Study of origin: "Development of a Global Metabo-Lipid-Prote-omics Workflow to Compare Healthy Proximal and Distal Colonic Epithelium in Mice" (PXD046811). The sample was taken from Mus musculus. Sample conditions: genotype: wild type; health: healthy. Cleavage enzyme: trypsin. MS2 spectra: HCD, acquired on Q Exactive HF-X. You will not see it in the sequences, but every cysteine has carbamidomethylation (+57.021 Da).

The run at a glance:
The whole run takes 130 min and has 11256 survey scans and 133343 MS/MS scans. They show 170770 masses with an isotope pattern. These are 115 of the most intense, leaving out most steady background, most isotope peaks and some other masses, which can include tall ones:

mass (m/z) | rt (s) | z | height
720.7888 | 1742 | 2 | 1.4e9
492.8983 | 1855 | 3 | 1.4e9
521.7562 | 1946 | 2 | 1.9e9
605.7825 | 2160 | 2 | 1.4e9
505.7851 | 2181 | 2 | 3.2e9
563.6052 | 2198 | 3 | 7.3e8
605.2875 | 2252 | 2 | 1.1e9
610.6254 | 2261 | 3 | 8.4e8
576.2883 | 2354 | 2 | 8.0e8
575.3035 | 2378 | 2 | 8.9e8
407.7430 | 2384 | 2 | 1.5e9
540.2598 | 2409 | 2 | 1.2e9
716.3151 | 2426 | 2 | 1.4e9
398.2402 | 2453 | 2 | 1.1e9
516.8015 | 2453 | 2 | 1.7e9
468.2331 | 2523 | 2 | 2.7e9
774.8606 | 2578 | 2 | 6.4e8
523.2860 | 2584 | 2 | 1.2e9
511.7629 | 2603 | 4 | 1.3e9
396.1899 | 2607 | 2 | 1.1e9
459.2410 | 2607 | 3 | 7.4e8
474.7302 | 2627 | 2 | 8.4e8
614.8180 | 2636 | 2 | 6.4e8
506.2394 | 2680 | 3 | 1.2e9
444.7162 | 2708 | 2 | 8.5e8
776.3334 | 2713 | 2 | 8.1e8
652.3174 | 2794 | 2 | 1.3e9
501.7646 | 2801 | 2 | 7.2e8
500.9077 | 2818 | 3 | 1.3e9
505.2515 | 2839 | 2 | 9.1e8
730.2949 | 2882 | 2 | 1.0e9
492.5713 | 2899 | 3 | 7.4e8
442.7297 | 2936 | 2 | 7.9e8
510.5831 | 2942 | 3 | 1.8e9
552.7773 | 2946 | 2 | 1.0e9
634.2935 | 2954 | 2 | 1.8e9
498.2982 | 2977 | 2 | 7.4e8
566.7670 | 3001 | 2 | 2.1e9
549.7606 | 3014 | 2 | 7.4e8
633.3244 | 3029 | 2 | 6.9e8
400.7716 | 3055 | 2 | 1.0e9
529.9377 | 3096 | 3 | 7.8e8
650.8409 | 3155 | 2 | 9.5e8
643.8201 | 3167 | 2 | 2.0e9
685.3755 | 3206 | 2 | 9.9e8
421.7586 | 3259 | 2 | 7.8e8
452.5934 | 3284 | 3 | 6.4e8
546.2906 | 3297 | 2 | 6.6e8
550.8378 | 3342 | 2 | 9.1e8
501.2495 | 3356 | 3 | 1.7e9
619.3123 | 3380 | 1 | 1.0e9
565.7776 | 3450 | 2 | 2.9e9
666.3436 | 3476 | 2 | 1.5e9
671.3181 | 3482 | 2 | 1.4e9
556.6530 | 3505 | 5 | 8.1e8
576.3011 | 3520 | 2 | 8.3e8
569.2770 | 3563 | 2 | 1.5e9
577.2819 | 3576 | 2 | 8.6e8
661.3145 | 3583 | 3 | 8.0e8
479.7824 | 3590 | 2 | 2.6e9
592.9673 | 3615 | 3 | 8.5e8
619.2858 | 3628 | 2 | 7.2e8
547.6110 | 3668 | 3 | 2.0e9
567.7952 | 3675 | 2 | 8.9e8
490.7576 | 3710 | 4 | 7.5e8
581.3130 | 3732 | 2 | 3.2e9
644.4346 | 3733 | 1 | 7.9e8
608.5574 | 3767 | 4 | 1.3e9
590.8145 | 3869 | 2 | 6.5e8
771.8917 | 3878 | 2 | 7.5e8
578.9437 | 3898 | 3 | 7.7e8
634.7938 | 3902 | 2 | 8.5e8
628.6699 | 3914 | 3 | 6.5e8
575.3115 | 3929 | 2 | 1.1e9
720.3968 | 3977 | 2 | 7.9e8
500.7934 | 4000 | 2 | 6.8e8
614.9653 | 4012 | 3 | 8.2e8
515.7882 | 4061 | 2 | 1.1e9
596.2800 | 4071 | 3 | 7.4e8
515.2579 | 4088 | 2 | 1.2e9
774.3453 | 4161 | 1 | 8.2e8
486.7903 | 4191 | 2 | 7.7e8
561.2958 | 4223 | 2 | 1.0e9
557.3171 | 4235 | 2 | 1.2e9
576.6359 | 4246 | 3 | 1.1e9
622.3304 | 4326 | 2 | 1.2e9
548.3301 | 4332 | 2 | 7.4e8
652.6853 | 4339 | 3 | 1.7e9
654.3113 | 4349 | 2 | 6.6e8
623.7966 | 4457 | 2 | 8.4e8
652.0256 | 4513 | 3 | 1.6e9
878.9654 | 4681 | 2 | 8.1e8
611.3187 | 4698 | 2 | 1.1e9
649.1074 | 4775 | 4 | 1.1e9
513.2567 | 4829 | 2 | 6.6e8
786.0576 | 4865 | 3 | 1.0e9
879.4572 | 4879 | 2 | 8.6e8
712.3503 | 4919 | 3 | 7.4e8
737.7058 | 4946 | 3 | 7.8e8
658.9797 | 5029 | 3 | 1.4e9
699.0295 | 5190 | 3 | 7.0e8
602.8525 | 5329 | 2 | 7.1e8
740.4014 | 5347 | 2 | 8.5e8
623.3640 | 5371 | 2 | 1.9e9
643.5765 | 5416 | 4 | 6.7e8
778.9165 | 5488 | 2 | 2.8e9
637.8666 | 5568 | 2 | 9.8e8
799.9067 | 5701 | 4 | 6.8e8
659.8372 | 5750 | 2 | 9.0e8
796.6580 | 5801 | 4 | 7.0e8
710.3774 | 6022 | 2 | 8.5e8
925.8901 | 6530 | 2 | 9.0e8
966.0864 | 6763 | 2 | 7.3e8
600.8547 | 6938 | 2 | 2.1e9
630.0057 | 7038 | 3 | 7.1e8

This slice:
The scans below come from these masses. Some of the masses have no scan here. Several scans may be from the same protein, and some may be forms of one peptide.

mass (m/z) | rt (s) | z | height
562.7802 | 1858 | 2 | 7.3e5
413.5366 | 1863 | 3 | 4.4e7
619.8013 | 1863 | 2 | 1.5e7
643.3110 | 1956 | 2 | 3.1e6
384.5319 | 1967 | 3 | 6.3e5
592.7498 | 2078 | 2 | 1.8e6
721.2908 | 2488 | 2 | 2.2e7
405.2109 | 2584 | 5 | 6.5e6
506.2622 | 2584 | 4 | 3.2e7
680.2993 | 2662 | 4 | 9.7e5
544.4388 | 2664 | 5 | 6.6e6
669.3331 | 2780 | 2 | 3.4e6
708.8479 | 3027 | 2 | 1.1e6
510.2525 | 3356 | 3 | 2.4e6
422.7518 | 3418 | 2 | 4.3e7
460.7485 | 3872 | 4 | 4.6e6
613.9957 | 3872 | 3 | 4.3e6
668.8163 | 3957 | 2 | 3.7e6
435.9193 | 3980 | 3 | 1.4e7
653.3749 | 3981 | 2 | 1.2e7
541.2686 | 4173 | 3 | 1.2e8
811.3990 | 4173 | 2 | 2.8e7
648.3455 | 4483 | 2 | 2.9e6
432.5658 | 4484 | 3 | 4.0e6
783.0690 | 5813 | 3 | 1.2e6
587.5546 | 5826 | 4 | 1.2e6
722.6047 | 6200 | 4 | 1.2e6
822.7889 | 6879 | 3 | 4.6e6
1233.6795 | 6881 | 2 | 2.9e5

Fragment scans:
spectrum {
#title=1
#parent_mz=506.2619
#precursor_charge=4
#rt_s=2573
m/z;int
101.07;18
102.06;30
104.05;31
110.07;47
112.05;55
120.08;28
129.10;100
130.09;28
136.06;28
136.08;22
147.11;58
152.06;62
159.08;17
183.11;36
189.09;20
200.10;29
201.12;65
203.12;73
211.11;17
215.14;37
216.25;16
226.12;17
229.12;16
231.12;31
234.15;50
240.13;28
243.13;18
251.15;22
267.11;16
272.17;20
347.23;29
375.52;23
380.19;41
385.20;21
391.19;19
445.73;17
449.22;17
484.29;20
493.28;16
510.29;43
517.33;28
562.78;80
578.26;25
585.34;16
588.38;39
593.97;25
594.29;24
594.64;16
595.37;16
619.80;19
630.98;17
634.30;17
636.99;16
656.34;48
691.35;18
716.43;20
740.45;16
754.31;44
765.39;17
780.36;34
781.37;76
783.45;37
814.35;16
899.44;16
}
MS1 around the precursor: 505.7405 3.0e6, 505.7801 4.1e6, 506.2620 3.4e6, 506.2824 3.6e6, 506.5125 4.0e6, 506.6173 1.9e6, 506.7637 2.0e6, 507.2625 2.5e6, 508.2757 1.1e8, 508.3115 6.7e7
Matched peaks: 101.07 [imm(Q)]; 102.06 [imm(E)]; 104.05 [imm(M)]; 110.07 [imm(H)]; 129.10 [y1-H2O]; 130.09 [y1-NH3]; 136.08 [imm(Y)]; 147.11 [y1]; 215.14 [a2]; 243.13 [b2]; 375.52 [y10+++]; 380.19 [b3]; 445.73 [y15++++]; 449.22 [y4]; 493.28 [b4]; 562.78 [y10++]; 578.26 [y5]; 593.97 [y15+++]; 619.80 [y11++]; 636.99 [y16+++]; 656.34 [b5]; 691.35 [y6]; 765.39 [y13++]; 899.44 [y8]
Candidate sequences:
#1 IEHLYKNPQAHIEGNMK [almost certain]

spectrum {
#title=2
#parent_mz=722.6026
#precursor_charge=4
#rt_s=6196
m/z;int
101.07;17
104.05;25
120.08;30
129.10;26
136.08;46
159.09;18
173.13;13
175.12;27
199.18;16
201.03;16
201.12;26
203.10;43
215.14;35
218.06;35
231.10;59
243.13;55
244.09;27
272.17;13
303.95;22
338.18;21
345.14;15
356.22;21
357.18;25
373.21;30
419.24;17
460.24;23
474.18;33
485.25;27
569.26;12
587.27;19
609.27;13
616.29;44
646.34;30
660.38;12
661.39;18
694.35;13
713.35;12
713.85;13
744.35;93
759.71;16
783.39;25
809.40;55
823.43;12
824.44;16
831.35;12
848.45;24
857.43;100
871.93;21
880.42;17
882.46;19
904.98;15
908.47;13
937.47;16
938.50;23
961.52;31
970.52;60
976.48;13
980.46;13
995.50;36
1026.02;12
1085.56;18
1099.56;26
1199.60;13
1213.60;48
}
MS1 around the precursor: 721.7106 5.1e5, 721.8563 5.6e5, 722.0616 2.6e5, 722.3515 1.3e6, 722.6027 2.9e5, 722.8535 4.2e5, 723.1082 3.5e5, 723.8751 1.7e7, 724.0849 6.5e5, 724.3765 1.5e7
Matched peaks: 104.05 [imm(M)]; 120.08 [imm(F)]; 129.10 [y1-H2O]; 136.08 [imm(Y)]; 218.06 [b2]; 373.21 [y3]; 460.24 [y4]; 646.34 [y6]; 809.40 [y7]; 831.35 [b7]; 871.93 [b15-NH3++]; 880.42 [b15++]; 908.47 [y8]; 980.46 [b17-H2O++]; 995.50 [y9]; 1213.60 [b21++]
Candidate sequences:
#1 GCPDKLCPLDKFLNTMSVYSVSPEK isolated at M+2 [highly likely]

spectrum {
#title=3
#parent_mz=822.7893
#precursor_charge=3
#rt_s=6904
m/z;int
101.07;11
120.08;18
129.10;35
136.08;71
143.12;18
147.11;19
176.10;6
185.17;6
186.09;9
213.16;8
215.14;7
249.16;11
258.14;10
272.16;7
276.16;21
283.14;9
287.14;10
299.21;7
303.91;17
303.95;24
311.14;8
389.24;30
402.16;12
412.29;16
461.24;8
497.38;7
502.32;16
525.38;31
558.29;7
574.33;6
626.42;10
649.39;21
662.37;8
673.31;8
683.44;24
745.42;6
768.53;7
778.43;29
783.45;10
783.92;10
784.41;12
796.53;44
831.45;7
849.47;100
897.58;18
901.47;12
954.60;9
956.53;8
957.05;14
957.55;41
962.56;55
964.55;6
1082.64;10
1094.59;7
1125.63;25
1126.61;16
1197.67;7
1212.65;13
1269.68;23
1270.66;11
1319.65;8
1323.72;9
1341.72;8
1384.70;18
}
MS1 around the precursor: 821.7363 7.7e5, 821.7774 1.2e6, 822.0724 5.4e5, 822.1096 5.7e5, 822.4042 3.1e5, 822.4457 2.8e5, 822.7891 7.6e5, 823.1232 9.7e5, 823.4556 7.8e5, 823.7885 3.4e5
Matched peaks: 101.07 [imm(Q)]; 120.08 [imm(F)]; 129.10 [y1-H2O]; 136.08 [imm(Y)]; 147.11 [y1]; 186.09 [internal-GQ]; 215.14 [internal-IT]; 258.14 [y2-H2O]; 272.16 [internal-ITG]; 276.16 [y2]; 287.14 [internal-TGQ]; 299.21 [b3]; 389.24 [y3]; 402.16 [internal-TGQD]; 412.29 [b4]; 461.24 [internal-LAEF]; 497.38 [a5]; 502.32 [y4]; 525.38 [b5]; 626.42 [b6]; 649.39 [y5]; 662.37 [b14-H2O++]; 683.44 [b7]; 768.53 [a8]; 778.43 [y6]; 796.53 [b8]; 831.45 [y7-H2O]; 849.47 [y7]; 897.58 [b9]; 954.60 [b10]; 962.56 [y8]; 1082.64 [b11]; 1125.63 [y9]; 1197.67 [b12]; 1212.65 [y10]; 1269.68 [y11]; 1323.72 [b14-H2O]; 1341.72 [b14]; 1384.70 [y12]
Candidate sequences:
#1 KVALITGITGQDGSYLAEFLLEK [almost certain]

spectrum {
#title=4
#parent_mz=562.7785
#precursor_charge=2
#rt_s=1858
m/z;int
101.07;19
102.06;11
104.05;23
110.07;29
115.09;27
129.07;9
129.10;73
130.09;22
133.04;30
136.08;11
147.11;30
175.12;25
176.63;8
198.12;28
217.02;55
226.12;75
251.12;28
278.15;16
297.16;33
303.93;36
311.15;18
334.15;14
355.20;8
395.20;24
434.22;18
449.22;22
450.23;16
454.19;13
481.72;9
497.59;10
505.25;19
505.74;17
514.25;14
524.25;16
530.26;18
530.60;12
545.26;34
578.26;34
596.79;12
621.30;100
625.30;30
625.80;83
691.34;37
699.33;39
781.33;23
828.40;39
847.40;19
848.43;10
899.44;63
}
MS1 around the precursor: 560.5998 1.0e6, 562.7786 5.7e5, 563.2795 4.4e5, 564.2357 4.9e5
Relative to scan 1, the neutral mass is about 897.48 Da lighter. The peaks in common include that scan's y1, y4, y5, y6 and y8.
Matched peaks: 101.07 [imm(Q)]; 102.06 [imm(E)]; 104.05 [imm(M)]; 110.07 [imm(H)]; 129.10 [y1-H2O]; 130.09 [y1-NH3]; 147.11 [y1]; 198.12 [a2]; 226.12 [b2]; 278.15 [y2]; 297.16 [b3]; 434.22 [b4]; 449.22 [y4]; 450.23 [y8++]; 505.25 [y9-H2O++]; 505.74 [y9-NH3++]; 514.25 [y9++]; 578.26 [y5]; 691.34 [y6]; 828.40 [y7]; 847.40 [b8]; 899.44 [y8]
Candidate sequences:
#1 PQAHIEGNMK [almost certain]

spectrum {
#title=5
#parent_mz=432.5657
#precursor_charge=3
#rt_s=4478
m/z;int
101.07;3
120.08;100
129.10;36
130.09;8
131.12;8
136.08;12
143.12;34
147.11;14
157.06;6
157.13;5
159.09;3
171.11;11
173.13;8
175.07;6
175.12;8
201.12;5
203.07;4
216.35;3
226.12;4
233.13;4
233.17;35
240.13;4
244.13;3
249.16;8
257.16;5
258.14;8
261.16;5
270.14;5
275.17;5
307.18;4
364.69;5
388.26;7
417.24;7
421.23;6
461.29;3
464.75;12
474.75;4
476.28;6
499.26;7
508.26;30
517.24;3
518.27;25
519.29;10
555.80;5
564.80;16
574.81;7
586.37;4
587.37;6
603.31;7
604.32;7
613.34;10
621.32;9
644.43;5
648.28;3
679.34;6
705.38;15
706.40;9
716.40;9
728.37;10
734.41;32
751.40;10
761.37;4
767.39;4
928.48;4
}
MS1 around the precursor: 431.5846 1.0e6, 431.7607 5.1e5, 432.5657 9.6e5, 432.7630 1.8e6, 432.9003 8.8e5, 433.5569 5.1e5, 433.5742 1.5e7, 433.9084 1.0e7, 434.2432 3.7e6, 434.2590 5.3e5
Matched peaks: 101.07 [imm(Q)]; 120.08 [imm(F)]; 129.10 [y1-H2O]; 130.09 [y1-NH3]; 147.11 [y1]; 159.09 [imm(W)]; 233.17 [a2]; 257.16 [y2-H2O]; 258.14 [y2-NH3]; 261.16 [b2]; 275.17 [y2]; 388.26 [y3]; 417.24 [y6++]; 474.75 [y7++]; 517.24 [internal-SDKW]; 518.27 [y8++]; 519.29 [y4]; 574.81 [y9++]; 705.38 [y5]
Candidate sequences:
#1 FLSDKWMLQK [almost certain]

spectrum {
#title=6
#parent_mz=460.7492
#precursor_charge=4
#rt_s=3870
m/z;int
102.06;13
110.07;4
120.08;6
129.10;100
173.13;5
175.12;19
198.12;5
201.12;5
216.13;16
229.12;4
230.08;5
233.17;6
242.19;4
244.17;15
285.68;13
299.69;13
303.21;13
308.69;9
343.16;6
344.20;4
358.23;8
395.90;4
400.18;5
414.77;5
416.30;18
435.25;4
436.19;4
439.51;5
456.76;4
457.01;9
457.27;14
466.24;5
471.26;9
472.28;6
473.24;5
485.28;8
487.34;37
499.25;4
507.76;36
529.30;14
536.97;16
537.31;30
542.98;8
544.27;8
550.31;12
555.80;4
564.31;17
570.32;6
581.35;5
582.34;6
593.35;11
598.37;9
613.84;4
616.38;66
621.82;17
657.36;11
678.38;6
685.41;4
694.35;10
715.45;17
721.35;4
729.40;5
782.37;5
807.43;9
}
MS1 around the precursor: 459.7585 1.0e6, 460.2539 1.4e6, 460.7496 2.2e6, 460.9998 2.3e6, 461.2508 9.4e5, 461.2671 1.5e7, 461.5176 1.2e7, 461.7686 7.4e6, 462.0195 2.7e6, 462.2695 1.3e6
Matched peaks: 102.06 [imm(E)]; 110.07 [imm(H)]; 175.12 [y1]; 242.19 [b2]; 466.24 [y3]; 485.28 [b4]; 621.82 [y10++]; 678.38 [b6-NH3]; 694.35 [y5]; 807.43 [y6]
Candidate sequences:
#1 LKNEIPNSHILDQYR [highly likely]

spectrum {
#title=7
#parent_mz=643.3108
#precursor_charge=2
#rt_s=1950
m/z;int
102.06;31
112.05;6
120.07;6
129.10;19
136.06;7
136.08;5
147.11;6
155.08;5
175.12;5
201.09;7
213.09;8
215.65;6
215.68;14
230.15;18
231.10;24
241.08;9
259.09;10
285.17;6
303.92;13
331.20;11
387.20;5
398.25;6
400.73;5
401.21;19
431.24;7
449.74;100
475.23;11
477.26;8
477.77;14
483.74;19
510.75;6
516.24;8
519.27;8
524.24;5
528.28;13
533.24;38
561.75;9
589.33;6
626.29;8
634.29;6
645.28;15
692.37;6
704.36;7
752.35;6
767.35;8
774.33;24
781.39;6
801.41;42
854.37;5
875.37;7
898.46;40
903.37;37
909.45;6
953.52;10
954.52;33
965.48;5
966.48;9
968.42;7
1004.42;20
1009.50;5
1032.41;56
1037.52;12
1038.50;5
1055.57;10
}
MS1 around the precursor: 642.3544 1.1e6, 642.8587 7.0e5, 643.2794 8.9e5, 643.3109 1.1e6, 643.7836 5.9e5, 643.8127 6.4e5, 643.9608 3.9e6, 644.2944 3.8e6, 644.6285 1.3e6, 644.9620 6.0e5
Matched peaks: 102.06 [y1-H2O]; 120.07 [y1]; 231.10 [y2-H2O]; 285.17 [b2]; 398.25 [b3]; 475.23 [b9-NH3++]; 483.74 [b9++]; 510.75 [b10-NH3++]; 781.39 [b7]; 909.45 [b8]; 966.48 [b9]; 1037.52 [b10]
Candidate sequences:
#1 QRLPDGNQGAET [almost certain]
Probable second peptide in the scan: RTEEEEEEPPDAQTAAK, 3+, precursor 643.96. Ions: 147.11 [y1]; 387.20 [b3]; 516.24 [b4]; 589.33 [y6]; 645.28 [b5]; 704.36 [y7]; 774.33 [b6]; 801.41 [y8]; 898.46 [y9]; 903.37 [b7]; 1032.41 [b8]

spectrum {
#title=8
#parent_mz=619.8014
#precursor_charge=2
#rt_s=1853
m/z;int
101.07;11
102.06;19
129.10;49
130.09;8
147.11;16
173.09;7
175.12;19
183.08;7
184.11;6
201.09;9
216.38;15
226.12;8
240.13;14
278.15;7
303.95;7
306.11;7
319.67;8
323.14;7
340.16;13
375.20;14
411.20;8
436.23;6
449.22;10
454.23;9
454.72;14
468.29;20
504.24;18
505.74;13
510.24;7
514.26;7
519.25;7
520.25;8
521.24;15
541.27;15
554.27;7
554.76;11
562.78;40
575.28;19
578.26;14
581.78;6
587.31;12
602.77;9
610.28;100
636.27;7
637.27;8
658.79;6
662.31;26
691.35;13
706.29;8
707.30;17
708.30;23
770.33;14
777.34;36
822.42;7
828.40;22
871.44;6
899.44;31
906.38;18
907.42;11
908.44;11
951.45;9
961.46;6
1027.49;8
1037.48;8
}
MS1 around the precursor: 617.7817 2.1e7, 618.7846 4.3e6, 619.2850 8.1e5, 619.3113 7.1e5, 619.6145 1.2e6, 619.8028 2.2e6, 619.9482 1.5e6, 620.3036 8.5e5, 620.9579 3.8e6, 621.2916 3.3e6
Relative to scan 4, this peptide measures about 114.05 Da heavier. Shared peaks include that scan's y1, y2, y4, y5, y6, y7, y8 and y9++. Shifted by that mass: that scan's b2 to 340.16 (b3 here), b3 to 411.20 (b4 here), b8 to 961.46 (b9 here).
Matched peaks: 101.07 [imm(Q)]; 102.06 [imm(E)]; 129.10 [y1-H2O]; 130.09 [y1-NH3]; 147.11 [y1]; 184.11 [a2]; 278.15 [y2]; 323.14 [b3-NH3]; 340.16 [b3]; 411.20 [b4]; 449.22 [y4]; 505.74 [y9-NH3++]; 514.26 [y9++]; 554.27 [y10-NH3++]; 562.78 [y10++]; 578.26 [y5]; 691.35 [y6]; 828.40 [y7]; 899.44 [y8]; 961.46 [b9]; 1027.49 [y9]
Candidate sequences:
#1 NPQAHIEGNMK [almost certain]

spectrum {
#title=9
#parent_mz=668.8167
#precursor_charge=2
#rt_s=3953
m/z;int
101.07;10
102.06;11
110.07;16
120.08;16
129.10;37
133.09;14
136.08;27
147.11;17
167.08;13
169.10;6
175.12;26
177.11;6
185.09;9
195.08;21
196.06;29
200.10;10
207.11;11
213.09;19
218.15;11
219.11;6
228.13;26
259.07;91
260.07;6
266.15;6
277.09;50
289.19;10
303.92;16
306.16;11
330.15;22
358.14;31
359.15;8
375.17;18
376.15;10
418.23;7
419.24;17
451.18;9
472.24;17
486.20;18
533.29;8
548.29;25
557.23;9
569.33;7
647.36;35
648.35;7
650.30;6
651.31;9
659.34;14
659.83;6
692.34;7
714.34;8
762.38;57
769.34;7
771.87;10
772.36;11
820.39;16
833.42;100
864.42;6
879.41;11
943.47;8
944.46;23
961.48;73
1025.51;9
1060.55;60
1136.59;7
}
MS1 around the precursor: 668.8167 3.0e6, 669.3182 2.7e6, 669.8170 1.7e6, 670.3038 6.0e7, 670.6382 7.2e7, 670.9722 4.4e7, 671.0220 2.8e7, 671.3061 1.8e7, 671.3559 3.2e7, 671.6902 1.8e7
Matched peaks: 101.07 [imm(Q)]; 102.06 [a1]; 175.12 [y1]; 200.10 [internal-QA]; 213.09 [b2-CH4SO]; 228.13 [internal-VQ]; 259.07 [b2-H2O]; 277.09 [b2]; 306.16 [y2]; 358.14 [b3-H2O]; 375.17 [internal-M[+15.9949]VQ]; 376.15 [b3]; 419.24 [y3]; 472.24 [y8-H2O++]; 486.20 [b4-H2O]; 548.29 [y4]; 647.36 [y5]; 762.38 [y6]; 833.42 [y7]; 943.47 [y8-H2O]; 944.46 [y8-NH3]; 961.48 [y8]; 1060.55 [y9]
Candidate sequences:
#1 EM[+15.9949]VQADVELMR [almost certain]

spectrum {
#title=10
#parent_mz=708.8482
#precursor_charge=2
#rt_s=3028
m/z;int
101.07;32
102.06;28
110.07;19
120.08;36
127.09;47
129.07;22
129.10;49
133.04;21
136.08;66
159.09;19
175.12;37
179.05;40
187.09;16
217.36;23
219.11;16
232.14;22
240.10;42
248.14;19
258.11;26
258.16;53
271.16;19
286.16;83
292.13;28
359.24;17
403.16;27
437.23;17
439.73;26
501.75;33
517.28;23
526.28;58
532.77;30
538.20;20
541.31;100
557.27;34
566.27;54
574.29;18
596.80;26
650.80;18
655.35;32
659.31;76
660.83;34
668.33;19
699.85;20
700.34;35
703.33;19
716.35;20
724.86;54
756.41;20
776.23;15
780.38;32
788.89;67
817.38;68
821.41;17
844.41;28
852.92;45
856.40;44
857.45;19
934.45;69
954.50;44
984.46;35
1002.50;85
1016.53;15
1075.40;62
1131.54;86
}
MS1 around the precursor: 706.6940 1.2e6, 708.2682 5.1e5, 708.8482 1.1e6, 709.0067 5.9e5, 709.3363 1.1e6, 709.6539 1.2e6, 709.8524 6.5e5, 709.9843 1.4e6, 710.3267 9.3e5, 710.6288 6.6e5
Matched peaks: 102.06 [imm(E)]; 159.09 [imm(W)]; 175.12 [y1]; 232.14 [y2]; 258.16 [a2]; 286.16 [b2]; 501.75 [y9++]; 557.27 [y5-NH3]; 566.27 [y10++]; 574.29 [y5]; 650.80 [y11-NH3++]; 659.31 [y11++]; 700.34 [precursor-NH3++]; 817.38 [y7]; 1002.50 [y9]; 1131.54 [y10]
Candidate sequences:
#1 VWEGKNENEVGR [almost certain]

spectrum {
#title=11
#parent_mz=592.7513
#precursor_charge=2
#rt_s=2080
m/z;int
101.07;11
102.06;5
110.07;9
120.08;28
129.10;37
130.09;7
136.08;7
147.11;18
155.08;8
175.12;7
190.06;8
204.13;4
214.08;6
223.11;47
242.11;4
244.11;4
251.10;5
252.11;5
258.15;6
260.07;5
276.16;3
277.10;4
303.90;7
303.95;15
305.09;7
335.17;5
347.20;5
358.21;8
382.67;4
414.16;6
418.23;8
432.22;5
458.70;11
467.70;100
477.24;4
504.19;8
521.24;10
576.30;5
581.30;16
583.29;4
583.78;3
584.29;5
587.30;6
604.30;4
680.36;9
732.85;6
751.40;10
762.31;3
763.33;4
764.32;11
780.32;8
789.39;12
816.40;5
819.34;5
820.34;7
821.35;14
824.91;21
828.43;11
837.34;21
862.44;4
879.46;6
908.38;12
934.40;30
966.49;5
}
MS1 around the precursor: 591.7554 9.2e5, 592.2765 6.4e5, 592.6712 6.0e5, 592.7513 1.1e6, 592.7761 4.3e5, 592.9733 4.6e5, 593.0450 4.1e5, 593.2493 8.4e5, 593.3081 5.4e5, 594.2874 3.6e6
Matched peaks: 102.06 [imm(E)]; 129.10 [y1-H2O]; 130.09 [y1-NH3]; 136.08 [imm(Y)]; 147.11 [y1]; 155.08 [internal-PG]; 204.13 [y2]; 223.11 [a2]; 242.11 [internal-PGS]; 251.10 [b2]; 335.17 [y3]; 414.16 [internal-PGSGD]; 458.70 [y10-H2O++]; 467.70 [y10++]; 521.24 [y5]; 762.31 [y8-H2O]; 780.32 [y8]; 837.34 [y9]; 934.40 [y10]
Candidate sequences:
#1 SYPGSGDGEMGK [almost certain]

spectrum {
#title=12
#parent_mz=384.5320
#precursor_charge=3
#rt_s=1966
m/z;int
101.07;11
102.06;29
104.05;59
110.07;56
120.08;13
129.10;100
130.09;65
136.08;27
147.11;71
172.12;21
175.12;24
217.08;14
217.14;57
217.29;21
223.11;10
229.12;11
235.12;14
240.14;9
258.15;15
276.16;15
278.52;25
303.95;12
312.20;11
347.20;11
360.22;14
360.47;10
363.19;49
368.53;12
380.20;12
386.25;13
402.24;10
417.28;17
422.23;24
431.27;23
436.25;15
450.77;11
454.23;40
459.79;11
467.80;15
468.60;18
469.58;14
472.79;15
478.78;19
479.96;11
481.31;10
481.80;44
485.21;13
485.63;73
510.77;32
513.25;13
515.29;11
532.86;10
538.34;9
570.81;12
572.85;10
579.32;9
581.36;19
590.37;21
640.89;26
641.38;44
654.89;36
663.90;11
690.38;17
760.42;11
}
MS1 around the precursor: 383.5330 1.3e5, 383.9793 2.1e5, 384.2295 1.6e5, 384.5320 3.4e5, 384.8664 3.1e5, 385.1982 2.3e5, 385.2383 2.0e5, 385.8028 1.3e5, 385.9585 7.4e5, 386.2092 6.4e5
Matched peaks: 101.07 [imm(Q)]; 102.06 [imm(E)]; 104.05 [imm(M)]; 129.10 [y1-H2O]; 130.09 [y1-NH3]; 147.11 [y1]; 217.14 [a2]; 258.15 [y2-H2O]; 276.16 [y2]; 422.23 [y7-CH4SO++]; 454.23 [y7++]; 478.78 [y8-CH4SO++]; 510.77 [y8++]; 760.42 [y6]
Candidate sequences:
#1 MIM[+15.9949]QDKLEK [almost certain]

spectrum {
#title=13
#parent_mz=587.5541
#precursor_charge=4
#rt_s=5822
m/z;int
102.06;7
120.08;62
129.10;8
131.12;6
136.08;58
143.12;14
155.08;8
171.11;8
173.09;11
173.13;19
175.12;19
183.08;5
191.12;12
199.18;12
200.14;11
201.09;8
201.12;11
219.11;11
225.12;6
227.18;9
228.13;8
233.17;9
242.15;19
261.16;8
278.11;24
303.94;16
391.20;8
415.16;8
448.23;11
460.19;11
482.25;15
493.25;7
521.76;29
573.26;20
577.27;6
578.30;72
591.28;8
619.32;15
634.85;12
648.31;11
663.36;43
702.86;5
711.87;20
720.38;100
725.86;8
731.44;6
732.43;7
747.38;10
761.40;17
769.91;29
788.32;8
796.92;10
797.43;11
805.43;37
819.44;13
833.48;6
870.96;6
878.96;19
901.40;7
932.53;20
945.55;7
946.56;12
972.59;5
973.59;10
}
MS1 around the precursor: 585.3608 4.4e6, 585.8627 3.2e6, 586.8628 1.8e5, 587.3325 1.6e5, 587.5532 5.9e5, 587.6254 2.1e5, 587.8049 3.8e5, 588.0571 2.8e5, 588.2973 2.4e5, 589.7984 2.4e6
Matched peaks: 102.06 [a1]; 120.08 [imm(F)]; 136.08 [imm(Y)]; 143.12 [internal-AV-CO]; 171.11 [internal-AV]; 173.09 [a2]; 175.12 [y1]; 183.08 [b2-H2O]; 191.12 [internal-FA-CO]; 199.18 [internal-IL-CO]; 200.14 [internal-NL-CO]; 201.09 [b2]; 219.11 [internal-FA]; 227.18 [internal-IL]; 228.13 [internal-NL]; 233.17 [internal-LF-CO]; 261.16 [internal-LF]; 278.11 [internal-YN]; 391.20 [internal-YNL]; 448.23 [y7++]; 460.19 [b4-H2O]; 521.76 [y8++]; 573.26 [b5-H2O]; 578.30 [y9++]; 591.28 [b5]; 634.85 [y10++]; 663.36 [y11++]; 711.87 [y12-NH3++]; 720.38 [y12++]; 761.40 [y13-NH3++]; 769.91 [y13++]; 796.92 [y14-NH3++]; 797.43 [y14-NH3++ M+1]; 805.43 [y14++]; 878.96 [y15++]
Candidate sequences:
#1 EAYNLFAVNGILFNHESPRR [almost certain]
Probable second peptide in the scan: DVHDSYALLVAESWR, 3+, precursor 587.63. Ions: 577.27 [y4]; 648.31 [y5]; 747.38 [y6]; 788.32 [b7]; 901.40 [b8]

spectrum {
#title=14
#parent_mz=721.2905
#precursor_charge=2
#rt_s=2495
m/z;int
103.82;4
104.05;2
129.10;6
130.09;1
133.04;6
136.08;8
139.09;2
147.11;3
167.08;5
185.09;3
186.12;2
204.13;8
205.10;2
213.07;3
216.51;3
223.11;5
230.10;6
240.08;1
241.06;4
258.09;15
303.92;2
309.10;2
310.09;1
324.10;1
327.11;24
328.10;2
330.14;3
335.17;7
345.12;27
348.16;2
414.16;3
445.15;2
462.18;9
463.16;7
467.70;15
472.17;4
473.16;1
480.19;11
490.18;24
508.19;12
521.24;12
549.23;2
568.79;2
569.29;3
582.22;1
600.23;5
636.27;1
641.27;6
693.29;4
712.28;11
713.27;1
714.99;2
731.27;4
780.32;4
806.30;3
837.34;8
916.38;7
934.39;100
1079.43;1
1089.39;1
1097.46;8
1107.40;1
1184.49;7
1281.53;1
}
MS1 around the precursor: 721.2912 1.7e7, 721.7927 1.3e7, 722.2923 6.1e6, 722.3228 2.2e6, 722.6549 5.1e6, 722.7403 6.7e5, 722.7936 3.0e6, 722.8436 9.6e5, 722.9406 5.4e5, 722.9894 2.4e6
Relative to scan 11, the neutral mass is about 257.08 Da heavier. The peaks in common include that scan's y1, y2, y3, y5, y8, y9, y10 and y10++. Shifted by that mass: scan 11's b2 to 508.19 (b4 here).
Matched peaks: 104.05 [imm(M)]; 129.10 [y1-H2O]; 130.09 [y1-NH3]; 133.04 [a1]; 136.08 [imm(Y)]; 147.11 [y1]; 167.08 [internal-PS-H2O]; 185.09 [internal-PS]; 186.12 [y2-H2O]; 204.13 [y2]; 230.10 [a2]; 240.08 [b2-H2O]; 258.09 [b2]; 327.11 [b3-H2O]; 330.14 [internal-PSY-H2O]; 335.17 [y3]; 345.12 [b3]; 348.16 [internal-PSY]; 414.16 [internal-PGSGD]; 467.70 [y10++]; 480.19 [a4]; 490.18 [b4-H2O]; 508.19 [b4]; 521.24 [y5]; 549.23 [y11++]; 636.27 [y6]; 641.27 [y13++]; 693.29 [y7]; 712.28 [precursor-H2O++]; 780.32 [y8]; 837.34 [y9]; 916.38 [y10-H2O]; 934.39 [y10]; 1089.39 [b11-H2O]; 1097.46 [y11]; 1107.40 [b11]; 1184.49 [y12]; 1281.53 [y13]
Candidate sequences:
#1 CPSYPGSGDGEMGK [almost certain]

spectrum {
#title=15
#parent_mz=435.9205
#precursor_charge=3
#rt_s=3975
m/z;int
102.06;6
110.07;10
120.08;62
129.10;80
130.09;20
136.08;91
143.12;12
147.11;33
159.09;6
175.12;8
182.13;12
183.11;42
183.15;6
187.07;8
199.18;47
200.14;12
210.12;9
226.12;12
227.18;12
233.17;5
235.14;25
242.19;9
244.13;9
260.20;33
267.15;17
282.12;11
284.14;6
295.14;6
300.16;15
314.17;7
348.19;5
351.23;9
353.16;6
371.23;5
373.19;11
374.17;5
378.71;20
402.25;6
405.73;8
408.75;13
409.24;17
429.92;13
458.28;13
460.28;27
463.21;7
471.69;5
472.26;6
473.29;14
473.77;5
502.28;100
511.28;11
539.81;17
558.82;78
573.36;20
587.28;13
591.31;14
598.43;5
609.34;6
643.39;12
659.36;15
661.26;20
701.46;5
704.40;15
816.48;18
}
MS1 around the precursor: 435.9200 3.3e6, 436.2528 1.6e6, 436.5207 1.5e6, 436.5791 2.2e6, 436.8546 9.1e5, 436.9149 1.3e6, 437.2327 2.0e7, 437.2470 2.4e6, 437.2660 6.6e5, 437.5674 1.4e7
Matched peaks: 102.06 [imm(E)]; 129.10 [y1-H2O]; 130.09 [y1-NH3]; 136.08 [imm(Y)]; 147.11 [y1]; 200.14 [a2]; 210.12 [b2-H2O]; 242.19 [y2-H2O]; 260.20 [y2]; 314.17 [internal-LAE]; 351.23 [y6++]; 371.23 [y3-H2O]; 373.19 [b3-H2O]; 374.17 [b3-NH3]; 408.75 [y7++]; 429.92 [precursor-H2O+++]; 458.28 [y8++]; 460.28 [y4]; 472.26 [b4-H2O]; 539.81 [y9++]; 573.36 [y5]; 587.28 [b5-H2O]; 701.46 [y6]; 816.48 [y7]
Candidate sequences:
#1 QVYVDKLAELK [almost certain]

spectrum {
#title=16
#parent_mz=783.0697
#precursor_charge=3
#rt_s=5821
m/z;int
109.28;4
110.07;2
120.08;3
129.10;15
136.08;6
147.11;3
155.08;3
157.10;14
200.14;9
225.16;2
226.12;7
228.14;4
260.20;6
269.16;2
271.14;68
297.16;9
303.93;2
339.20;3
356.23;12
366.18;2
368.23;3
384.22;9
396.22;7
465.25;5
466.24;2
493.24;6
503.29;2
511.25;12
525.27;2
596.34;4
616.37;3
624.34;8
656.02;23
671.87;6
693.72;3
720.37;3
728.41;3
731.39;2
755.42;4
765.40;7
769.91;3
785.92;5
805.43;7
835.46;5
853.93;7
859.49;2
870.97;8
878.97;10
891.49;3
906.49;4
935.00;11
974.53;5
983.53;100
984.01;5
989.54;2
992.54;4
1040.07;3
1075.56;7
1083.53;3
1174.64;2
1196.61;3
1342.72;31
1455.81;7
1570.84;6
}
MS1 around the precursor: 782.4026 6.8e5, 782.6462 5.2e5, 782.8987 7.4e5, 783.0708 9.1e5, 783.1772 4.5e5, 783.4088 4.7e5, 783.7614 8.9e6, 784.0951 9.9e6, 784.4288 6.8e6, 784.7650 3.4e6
The same neutral mass as scan 13, in a different charge state and at about the same time. Shared peaks include that scan's y12++, y13++, y14++ and y15++.
Matched peaks: 110.07 [imm(H)]; 120.08 [imm(F)]; 136.08 [imm(Y)]; 271.14 [internal-VNG]; 384.22 [internal-VNGI]; 720.37 [y12++]; 769.91 [y13++]; 805.43 [y14++]; 878.97 [y15++]; 983.53 [y17-H2O++]; 984.01 [y17-NH3++]; 992.54 [y17++]
Candidate sequences:
#1 EAYNLFAVNGILFNHESPRR [highly likely]

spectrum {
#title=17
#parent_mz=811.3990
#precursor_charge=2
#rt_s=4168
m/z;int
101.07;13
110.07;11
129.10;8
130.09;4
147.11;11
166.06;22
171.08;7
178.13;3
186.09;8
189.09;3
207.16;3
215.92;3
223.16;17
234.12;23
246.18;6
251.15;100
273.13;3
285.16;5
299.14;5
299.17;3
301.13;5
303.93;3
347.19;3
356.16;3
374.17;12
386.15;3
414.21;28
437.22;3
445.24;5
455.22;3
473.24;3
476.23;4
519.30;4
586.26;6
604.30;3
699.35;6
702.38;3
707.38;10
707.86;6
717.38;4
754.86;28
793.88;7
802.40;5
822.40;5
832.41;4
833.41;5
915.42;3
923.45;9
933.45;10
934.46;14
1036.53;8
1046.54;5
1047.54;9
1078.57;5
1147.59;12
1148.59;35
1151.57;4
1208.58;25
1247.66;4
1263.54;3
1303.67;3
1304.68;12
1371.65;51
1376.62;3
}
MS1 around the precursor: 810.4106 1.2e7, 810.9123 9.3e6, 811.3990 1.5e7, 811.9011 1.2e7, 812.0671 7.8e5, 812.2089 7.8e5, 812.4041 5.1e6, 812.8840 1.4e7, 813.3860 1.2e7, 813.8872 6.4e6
Matched peaks: 110.07 [imm(H)]; 129.10 [y1-H2O]; 130.09 [y1-NH3]; 147.11 [y1]; 223.16 [a2]; 246.18 [y2]; 251.15 [b2]; 273.13 [internal-HY-CO]; 301.13 [internal-HY]; 414.21 [b3]; 519.30 [y4]; 586.26 [b5]; 699.35 [b6]; 707.38 [y6]; 754.86 [y13++]; 802.40 [precursor-H2O++]; 822.40 [y7]; 915.42 [b8]; 923.45 [y8]; 1036.53 [y9]; 1151.57 [y10]; 1208.58 [y11]; 1263.54 [b11]; 1371.65 [y12]; 1376.62 [b12]
Candidate sequences:
#1 LHYGDLTDSTCLVK [almost certain]
Probable second peptide in the scan: STQGVTLTDLQEAEK, 2+, precursor 810.41. Ions: 189.09 [b2]; 347.19 [y3]; 374.17 [b4]; 473.24 [b5]; 476.23 [y4]; 604.30 [y5]; 717.38 [y6]; 832.41 [y7]; 933.45 [y8]; 1046.54 [y9]; 1147.59 [y10]; 1303.67 [y12]

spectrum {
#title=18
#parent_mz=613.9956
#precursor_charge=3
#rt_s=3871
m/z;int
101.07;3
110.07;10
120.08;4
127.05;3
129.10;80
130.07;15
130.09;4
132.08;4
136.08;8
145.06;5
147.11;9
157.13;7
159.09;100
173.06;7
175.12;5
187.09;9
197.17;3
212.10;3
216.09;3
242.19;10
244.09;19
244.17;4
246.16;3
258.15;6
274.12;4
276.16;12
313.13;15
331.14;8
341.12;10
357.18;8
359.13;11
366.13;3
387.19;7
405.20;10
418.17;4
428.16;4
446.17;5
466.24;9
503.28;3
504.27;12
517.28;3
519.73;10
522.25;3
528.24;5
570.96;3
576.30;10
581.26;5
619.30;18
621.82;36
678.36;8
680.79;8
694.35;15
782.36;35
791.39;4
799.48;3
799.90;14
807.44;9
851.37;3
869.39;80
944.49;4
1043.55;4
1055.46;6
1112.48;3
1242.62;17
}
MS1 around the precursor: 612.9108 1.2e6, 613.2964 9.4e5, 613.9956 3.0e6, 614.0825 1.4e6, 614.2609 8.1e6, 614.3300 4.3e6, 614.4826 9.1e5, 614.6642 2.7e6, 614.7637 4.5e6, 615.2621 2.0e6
Same neutral mass as scan 6, in a different charge state and at about the same time. Shared peaks include that scan's b2, y1, y3, y5, y6 and y10++.
Matched peaks: 101.07 [imm(Q)]; 110.07 [imm(H)]; 136.08 [imm(Y)]; 175.12 [y1]; 242.19 [b2]; 357.18 [internal-NEI]; 466.24 [y3]; 517.28 [b9++]; 576.30 [y14+++]; 581.26 [y4]; 621.82 [y10++]; 678.36 [y11++]; 694.35 [y5]; 791.39 [y13-NH3++]; 799.90 [y13++]; 807.44 [y6]; 944.49 [y7]; 1242.62 [y10]
Candidate sequences:
#1 LKNEIPNSHILDQYR [almost certain]

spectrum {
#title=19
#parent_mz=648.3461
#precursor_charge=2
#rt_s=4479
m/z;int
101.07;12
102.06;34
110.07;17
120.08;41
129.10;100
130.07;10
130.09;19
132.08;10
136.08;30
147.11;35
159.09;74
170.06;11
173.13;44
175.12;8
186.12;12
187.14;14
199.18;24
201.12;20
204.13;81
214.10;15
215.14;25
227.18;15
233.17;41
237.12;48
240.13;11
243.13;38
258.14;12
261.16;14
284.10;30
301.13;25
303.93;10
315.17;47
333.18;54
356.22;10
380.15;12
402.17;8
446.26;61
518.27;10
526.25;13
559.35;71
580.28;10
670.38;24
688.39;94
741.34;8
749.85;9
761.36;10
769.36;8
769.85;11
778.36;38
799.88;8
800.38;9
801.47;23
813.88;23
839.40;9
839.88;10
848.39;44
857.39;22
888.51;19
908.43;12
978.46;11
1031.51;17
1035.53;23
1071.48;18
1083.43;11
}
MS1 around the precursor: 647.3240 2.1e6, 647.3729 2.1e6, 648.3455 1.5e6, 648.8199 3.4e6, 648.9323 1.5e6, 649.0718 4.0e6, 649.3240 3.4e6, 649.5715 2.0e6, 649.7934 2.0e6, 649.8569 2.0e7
Matched peaks: 101.07 [imm(Q)]; 120.08 [imm(F)]; 129.10 [y1-H2O]; 130.09 [y1-NH3]; 147.11 [y1]; 159.09 [imm(W)]; 233.17 [a2]; 258.14 [y2-NH3]; 261.16 [b2]; 908.43 [b7]; 1035.53 [y8]
Candidate sequences:
#1 FLSDKWMLQK [highly likely]

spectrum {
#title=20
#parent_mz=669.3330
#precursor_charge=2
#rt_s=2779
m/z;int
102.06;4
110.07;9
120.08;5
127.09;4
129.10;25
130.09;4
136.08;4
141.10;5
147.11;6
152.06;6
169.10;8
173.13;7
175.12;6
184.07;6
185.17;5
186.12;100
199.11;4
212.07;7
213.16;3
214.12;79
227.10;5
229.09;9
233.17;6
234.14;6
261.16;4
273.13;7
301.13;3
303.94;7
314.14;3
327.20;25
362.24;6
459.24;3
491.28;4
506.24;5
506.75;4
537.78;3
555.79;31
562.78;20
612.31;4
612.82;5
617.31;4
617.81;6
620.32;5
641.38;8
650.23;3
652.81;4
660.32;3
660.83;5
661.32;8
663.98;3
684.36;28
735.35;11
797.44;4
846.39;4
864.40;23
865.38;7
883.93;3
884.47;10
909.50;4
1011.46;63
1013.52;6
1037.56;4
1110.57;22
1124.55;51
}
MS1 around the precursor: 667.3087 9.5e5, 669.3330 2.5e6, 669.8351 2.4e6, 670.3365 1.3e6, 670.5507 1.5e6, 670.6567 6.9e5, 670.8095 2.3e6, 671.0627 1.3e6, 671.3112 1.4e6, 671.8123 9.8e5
Matched peaks: 102.06 [imm(E)]; 120.08 [imm(F)]; 129.10 [y1-H2O]; 130.09 [y1-NH3]; 147.11 [y1]; 185.17 [internal-VI-CO]; 186.12 [a2]; 213.16 [internal-VI]; 214.12 [b2]; 233.17 [internal-IF-CO]; 234.14 [y2]; 261.16 [internal-IF]; 327.20 [b3]; 362.24 [y3]; 491.28 [y4]; 506.24 [y8++]; 562.78 [y9++]; 612.31 [y10++]; 612.82 [y10++ M+1]; 620.32 [y5]; 660.32 [precursor-H2O++]; 660.83 [precursor-NH3++]; 661.32 [precursor-NH3++ M+1]; 735.35 [y6]; 846.39 [y7-H2O]; 864.40 [y7]; 1011.46 [y8]; 1124.55 [y9]
Candidate sequences:
#1 NVIFEDEEKSK [almost certain]
Probable second peptide in the scan: NNPESLPQHFR, 2+, precursor 669.83. Ions: 175.12 [y1]; 229.09 [b2]; 684.36 [y5]; 797.44 [y6]; 884.47 [y7]; 1013.52 [y8]; 1110.57 [y9]

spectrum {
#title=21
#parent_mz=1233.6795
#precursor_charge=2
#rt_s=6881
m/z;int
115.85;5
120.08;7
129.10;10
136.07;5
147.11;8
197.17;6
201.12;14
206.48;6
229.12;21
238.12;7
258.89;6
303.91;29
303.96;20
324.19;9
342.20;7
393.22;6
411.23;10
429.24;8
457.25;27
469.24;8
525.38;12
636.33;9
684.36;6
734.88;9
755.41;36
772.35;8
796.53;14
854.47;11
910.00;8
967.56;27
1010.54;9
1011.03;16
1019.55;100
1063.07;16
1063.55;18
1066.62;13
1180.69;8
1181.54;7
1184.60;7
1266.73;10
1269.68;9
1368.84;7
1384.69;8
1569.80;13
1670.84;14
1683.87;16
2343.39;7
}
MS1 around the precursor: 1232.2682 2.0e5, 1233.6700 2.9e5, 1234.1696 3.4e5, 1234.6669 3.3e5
The same neutral mass as scan 3, at another charge and at about the same time. Shared peaks include scan 3's b5, b8, y1, y11 and y12.
Matched peaks: 120.08 [imm(F)]; 129.10 [y1-H2O]; 136.07 [imm(Y)]; 147.11 [y1]; 525.38 [b5]; 796.53 [b8]; 1269.68 [y11]; 1384.69 [y12]; 1569.80 [y14]; 1670.84 [y15]
Candidate sequences:
#1 KVALITGITGQDGSYLAEFLLEK [highly likely]

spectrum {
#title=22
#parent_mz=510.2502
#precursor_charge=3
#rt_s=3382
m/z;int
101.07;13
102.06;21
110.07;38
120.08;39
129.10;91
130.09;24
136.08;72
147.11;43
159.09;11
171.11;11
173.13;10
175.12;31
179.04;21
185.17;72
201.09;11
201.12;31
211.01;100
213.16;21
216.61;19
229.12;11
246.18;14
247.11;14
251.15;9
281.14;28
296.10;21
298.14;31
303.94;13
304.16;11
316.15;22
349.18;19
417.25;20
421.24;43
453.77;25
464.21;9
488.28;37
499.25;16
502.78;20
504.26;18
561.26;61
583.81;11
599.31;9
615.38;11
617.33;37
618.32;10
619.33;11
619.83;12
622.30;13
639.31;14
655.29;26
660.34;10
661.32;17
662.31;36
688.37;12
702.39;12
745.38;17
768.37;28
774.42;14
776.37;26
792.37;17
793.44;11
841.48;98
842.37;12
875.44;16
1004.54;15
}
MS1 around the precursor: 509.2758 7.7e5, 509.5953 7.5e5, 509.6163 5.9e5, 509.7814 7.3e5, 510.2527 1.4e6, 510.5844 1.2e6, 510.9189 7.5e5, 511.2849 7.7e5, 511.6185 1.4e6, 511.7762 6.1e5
Matched peaks: 102.06 [imm(E)]; 110.07 [imm(H)]; 175.12 [y1]; 251.15 [b2]; 281.14 [y5++]; 349.18 [y3]; 464.21 [y4]; 561.26 [y5]; 655.29 [b6]; 662.31 [y6]; 768.37 [b7]
Candidate sequences:
#1 IHGMSELVTPDSSR [highly likely]

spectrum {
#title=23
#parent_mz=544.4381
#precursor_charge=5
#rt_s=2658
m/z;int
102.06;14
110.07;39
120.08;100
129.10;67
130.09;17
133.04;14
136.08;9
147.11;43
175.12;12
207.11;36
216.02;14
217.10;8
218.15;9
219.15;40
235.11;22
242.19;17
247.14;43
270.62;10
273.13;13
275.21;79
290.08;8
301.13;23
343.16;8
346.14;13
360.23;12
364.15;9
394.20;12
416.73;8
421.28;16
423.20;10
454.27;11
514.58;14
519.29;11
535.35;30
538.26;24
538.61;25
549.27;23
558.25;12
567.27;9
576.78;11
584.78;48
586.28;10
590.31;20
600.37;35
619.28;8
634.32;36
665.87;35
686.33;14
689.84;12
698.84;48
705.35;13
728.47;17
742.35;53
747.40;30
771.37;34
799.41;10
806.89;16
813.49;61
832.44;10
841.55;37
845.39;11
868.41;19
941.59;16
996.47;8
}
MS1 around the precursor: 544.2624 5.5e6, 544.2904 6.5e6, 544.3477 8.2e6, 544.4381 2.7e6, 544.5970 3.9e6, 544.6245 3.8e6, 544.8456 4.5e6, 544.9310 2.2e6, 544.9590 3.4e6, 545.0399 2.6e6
Matched peaks: 102.06 [imm(E)]; 110.07 [imm(H)]; 120.08 [imm(F)]; 133.04 [imm(C(cam))]; 175.12 [y1]; 343.16 [b4]; 394.20 [y6++]; 514.58 [y13+++]; 519.29 [y4]; 538.26 [y14+++]; 558.25 [b6]; 567.27 [y15+++]; 576.78 [y9++]; 586.28 [y16+++]; 771.37 [y13++]; 806.89 [y14++]
Candidate sequences:
#1 PSGTSQCEDGSAGGFQHLDMHSEKR [highly likely]
Probable second peptide in the scan: FVIKPIDKK, 2+, precursor 544.35. Ions: 147.11 [y1]; 247.14 [b2]; 275.21 [y2]; 360.23 [b3]; 600.37 [y5]; 728.47 [y6]; 813.49 [b7]; 841.55 [y7]; 941.59 [b8]

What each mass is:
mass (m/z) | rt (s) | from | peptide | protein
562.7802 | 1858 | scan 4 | PQAHIEGNMK | Gmds
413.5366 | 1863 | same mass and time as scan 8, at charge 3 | NPQAHIEGNMK | Gmds
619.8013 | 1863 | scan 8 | NPQAHIEGNMK | Gmds
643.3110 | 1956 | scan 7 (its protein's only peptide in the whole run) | QRLPDGNQGAET | Pdxdc1 (rests on one peptide)
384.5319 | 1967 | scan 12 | MIM[+15.9949]QDKLEK | Hspa4 (or a close relative)
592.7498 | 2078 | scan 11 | SYPGSGDGEMGK | Gmds
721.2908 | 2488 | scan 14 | CPSYPGSGDGEMGK | Gmds
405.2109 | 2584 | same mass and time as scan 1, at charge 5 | IEHLYKNPQAHIEGNMK | Gmds
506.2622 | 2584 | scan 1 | IEHLYKNPQAHIEGNMK | Gmds
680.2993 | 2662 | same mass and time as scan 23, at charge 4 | PSGTSQCEDGSAGGFQHLDMHSEKR | Cbs
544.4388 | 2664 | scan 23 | PSGTSQCEDGSAGGFQHLDMHSEKR | Cbs
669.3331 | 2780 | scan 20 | NVIFEDEEKSK | Gga1
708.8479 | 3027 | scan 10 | VWEGKNENEVGR | Gmds
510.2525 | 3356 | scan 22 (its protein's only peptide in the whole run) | IHGMSELVTPDSSR | Dmac2 (rests on one peptide)
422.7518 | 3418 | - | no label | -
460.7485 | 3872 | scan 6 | LKNEIPNSHILDQYR | Cbs
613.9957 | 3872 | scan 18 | LKNEIPNSHILDQYR | Cbs
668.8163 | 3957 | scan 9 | EM[+15.9949]VQADVELMR | Gmds
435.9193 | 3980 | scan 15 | QVYVDKLAELK | Hspa4
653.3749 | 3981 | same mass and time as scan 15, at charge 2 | QVYVDKLAELK | Hspa4
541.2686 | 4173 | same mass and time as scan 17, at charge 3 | LHYGDLTDSTCLVK | Gmds
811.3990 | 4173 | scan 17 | LHYGDLTDSTCLVK | Gmds
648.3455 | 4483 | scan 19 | FLSDKWMLQK | Cbs
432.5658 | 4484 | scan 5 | FLSDKWMLQK | Cbs
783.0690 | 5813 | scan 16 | EAYNLFAVNGILFNHESPRR | Gmds
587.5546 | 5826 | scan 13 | EAYNLFAVNGILFNHESPRR | Gmds
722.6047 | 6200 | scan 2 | GCPDKLCPLDKFLNTMSVYSVSPEK isolated at M+2 | Acp6
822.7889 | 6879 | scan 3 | KVALITGITGQDGSYLAEFLLEK | Gmds
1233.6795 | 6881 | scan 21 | KVALITGITGQDGSYLAEFLLEK | Gmds

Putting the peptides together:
- Scans 1, 3, 4, 8, 9, 10, 11, 13, 14, 16, 17 and 21: 10 peptides of GDP-mannose 4,6 dehydratase (Gmds, Q8K0C9). These scans cover residues 8-21, 24-46, 65-95, 195-214, 297-308 and 357-367 of its 372 residues.
- Scans 5, 6, 18, 19 and 23: 3 peptides of Cystathionine beta-synthase (Cbs, Q91WT9). These scans cover residues 2-26, 207-221 and 382-391 of its 561 residues.
- Scans 12 and 15: 2 peptides of Heat shock 70 kDa protein 4 (Hspa4, Q61316). These scans cover residues 605-613 and 670-680 of its 841 residues. 1 of the peptides could also come from a close relative.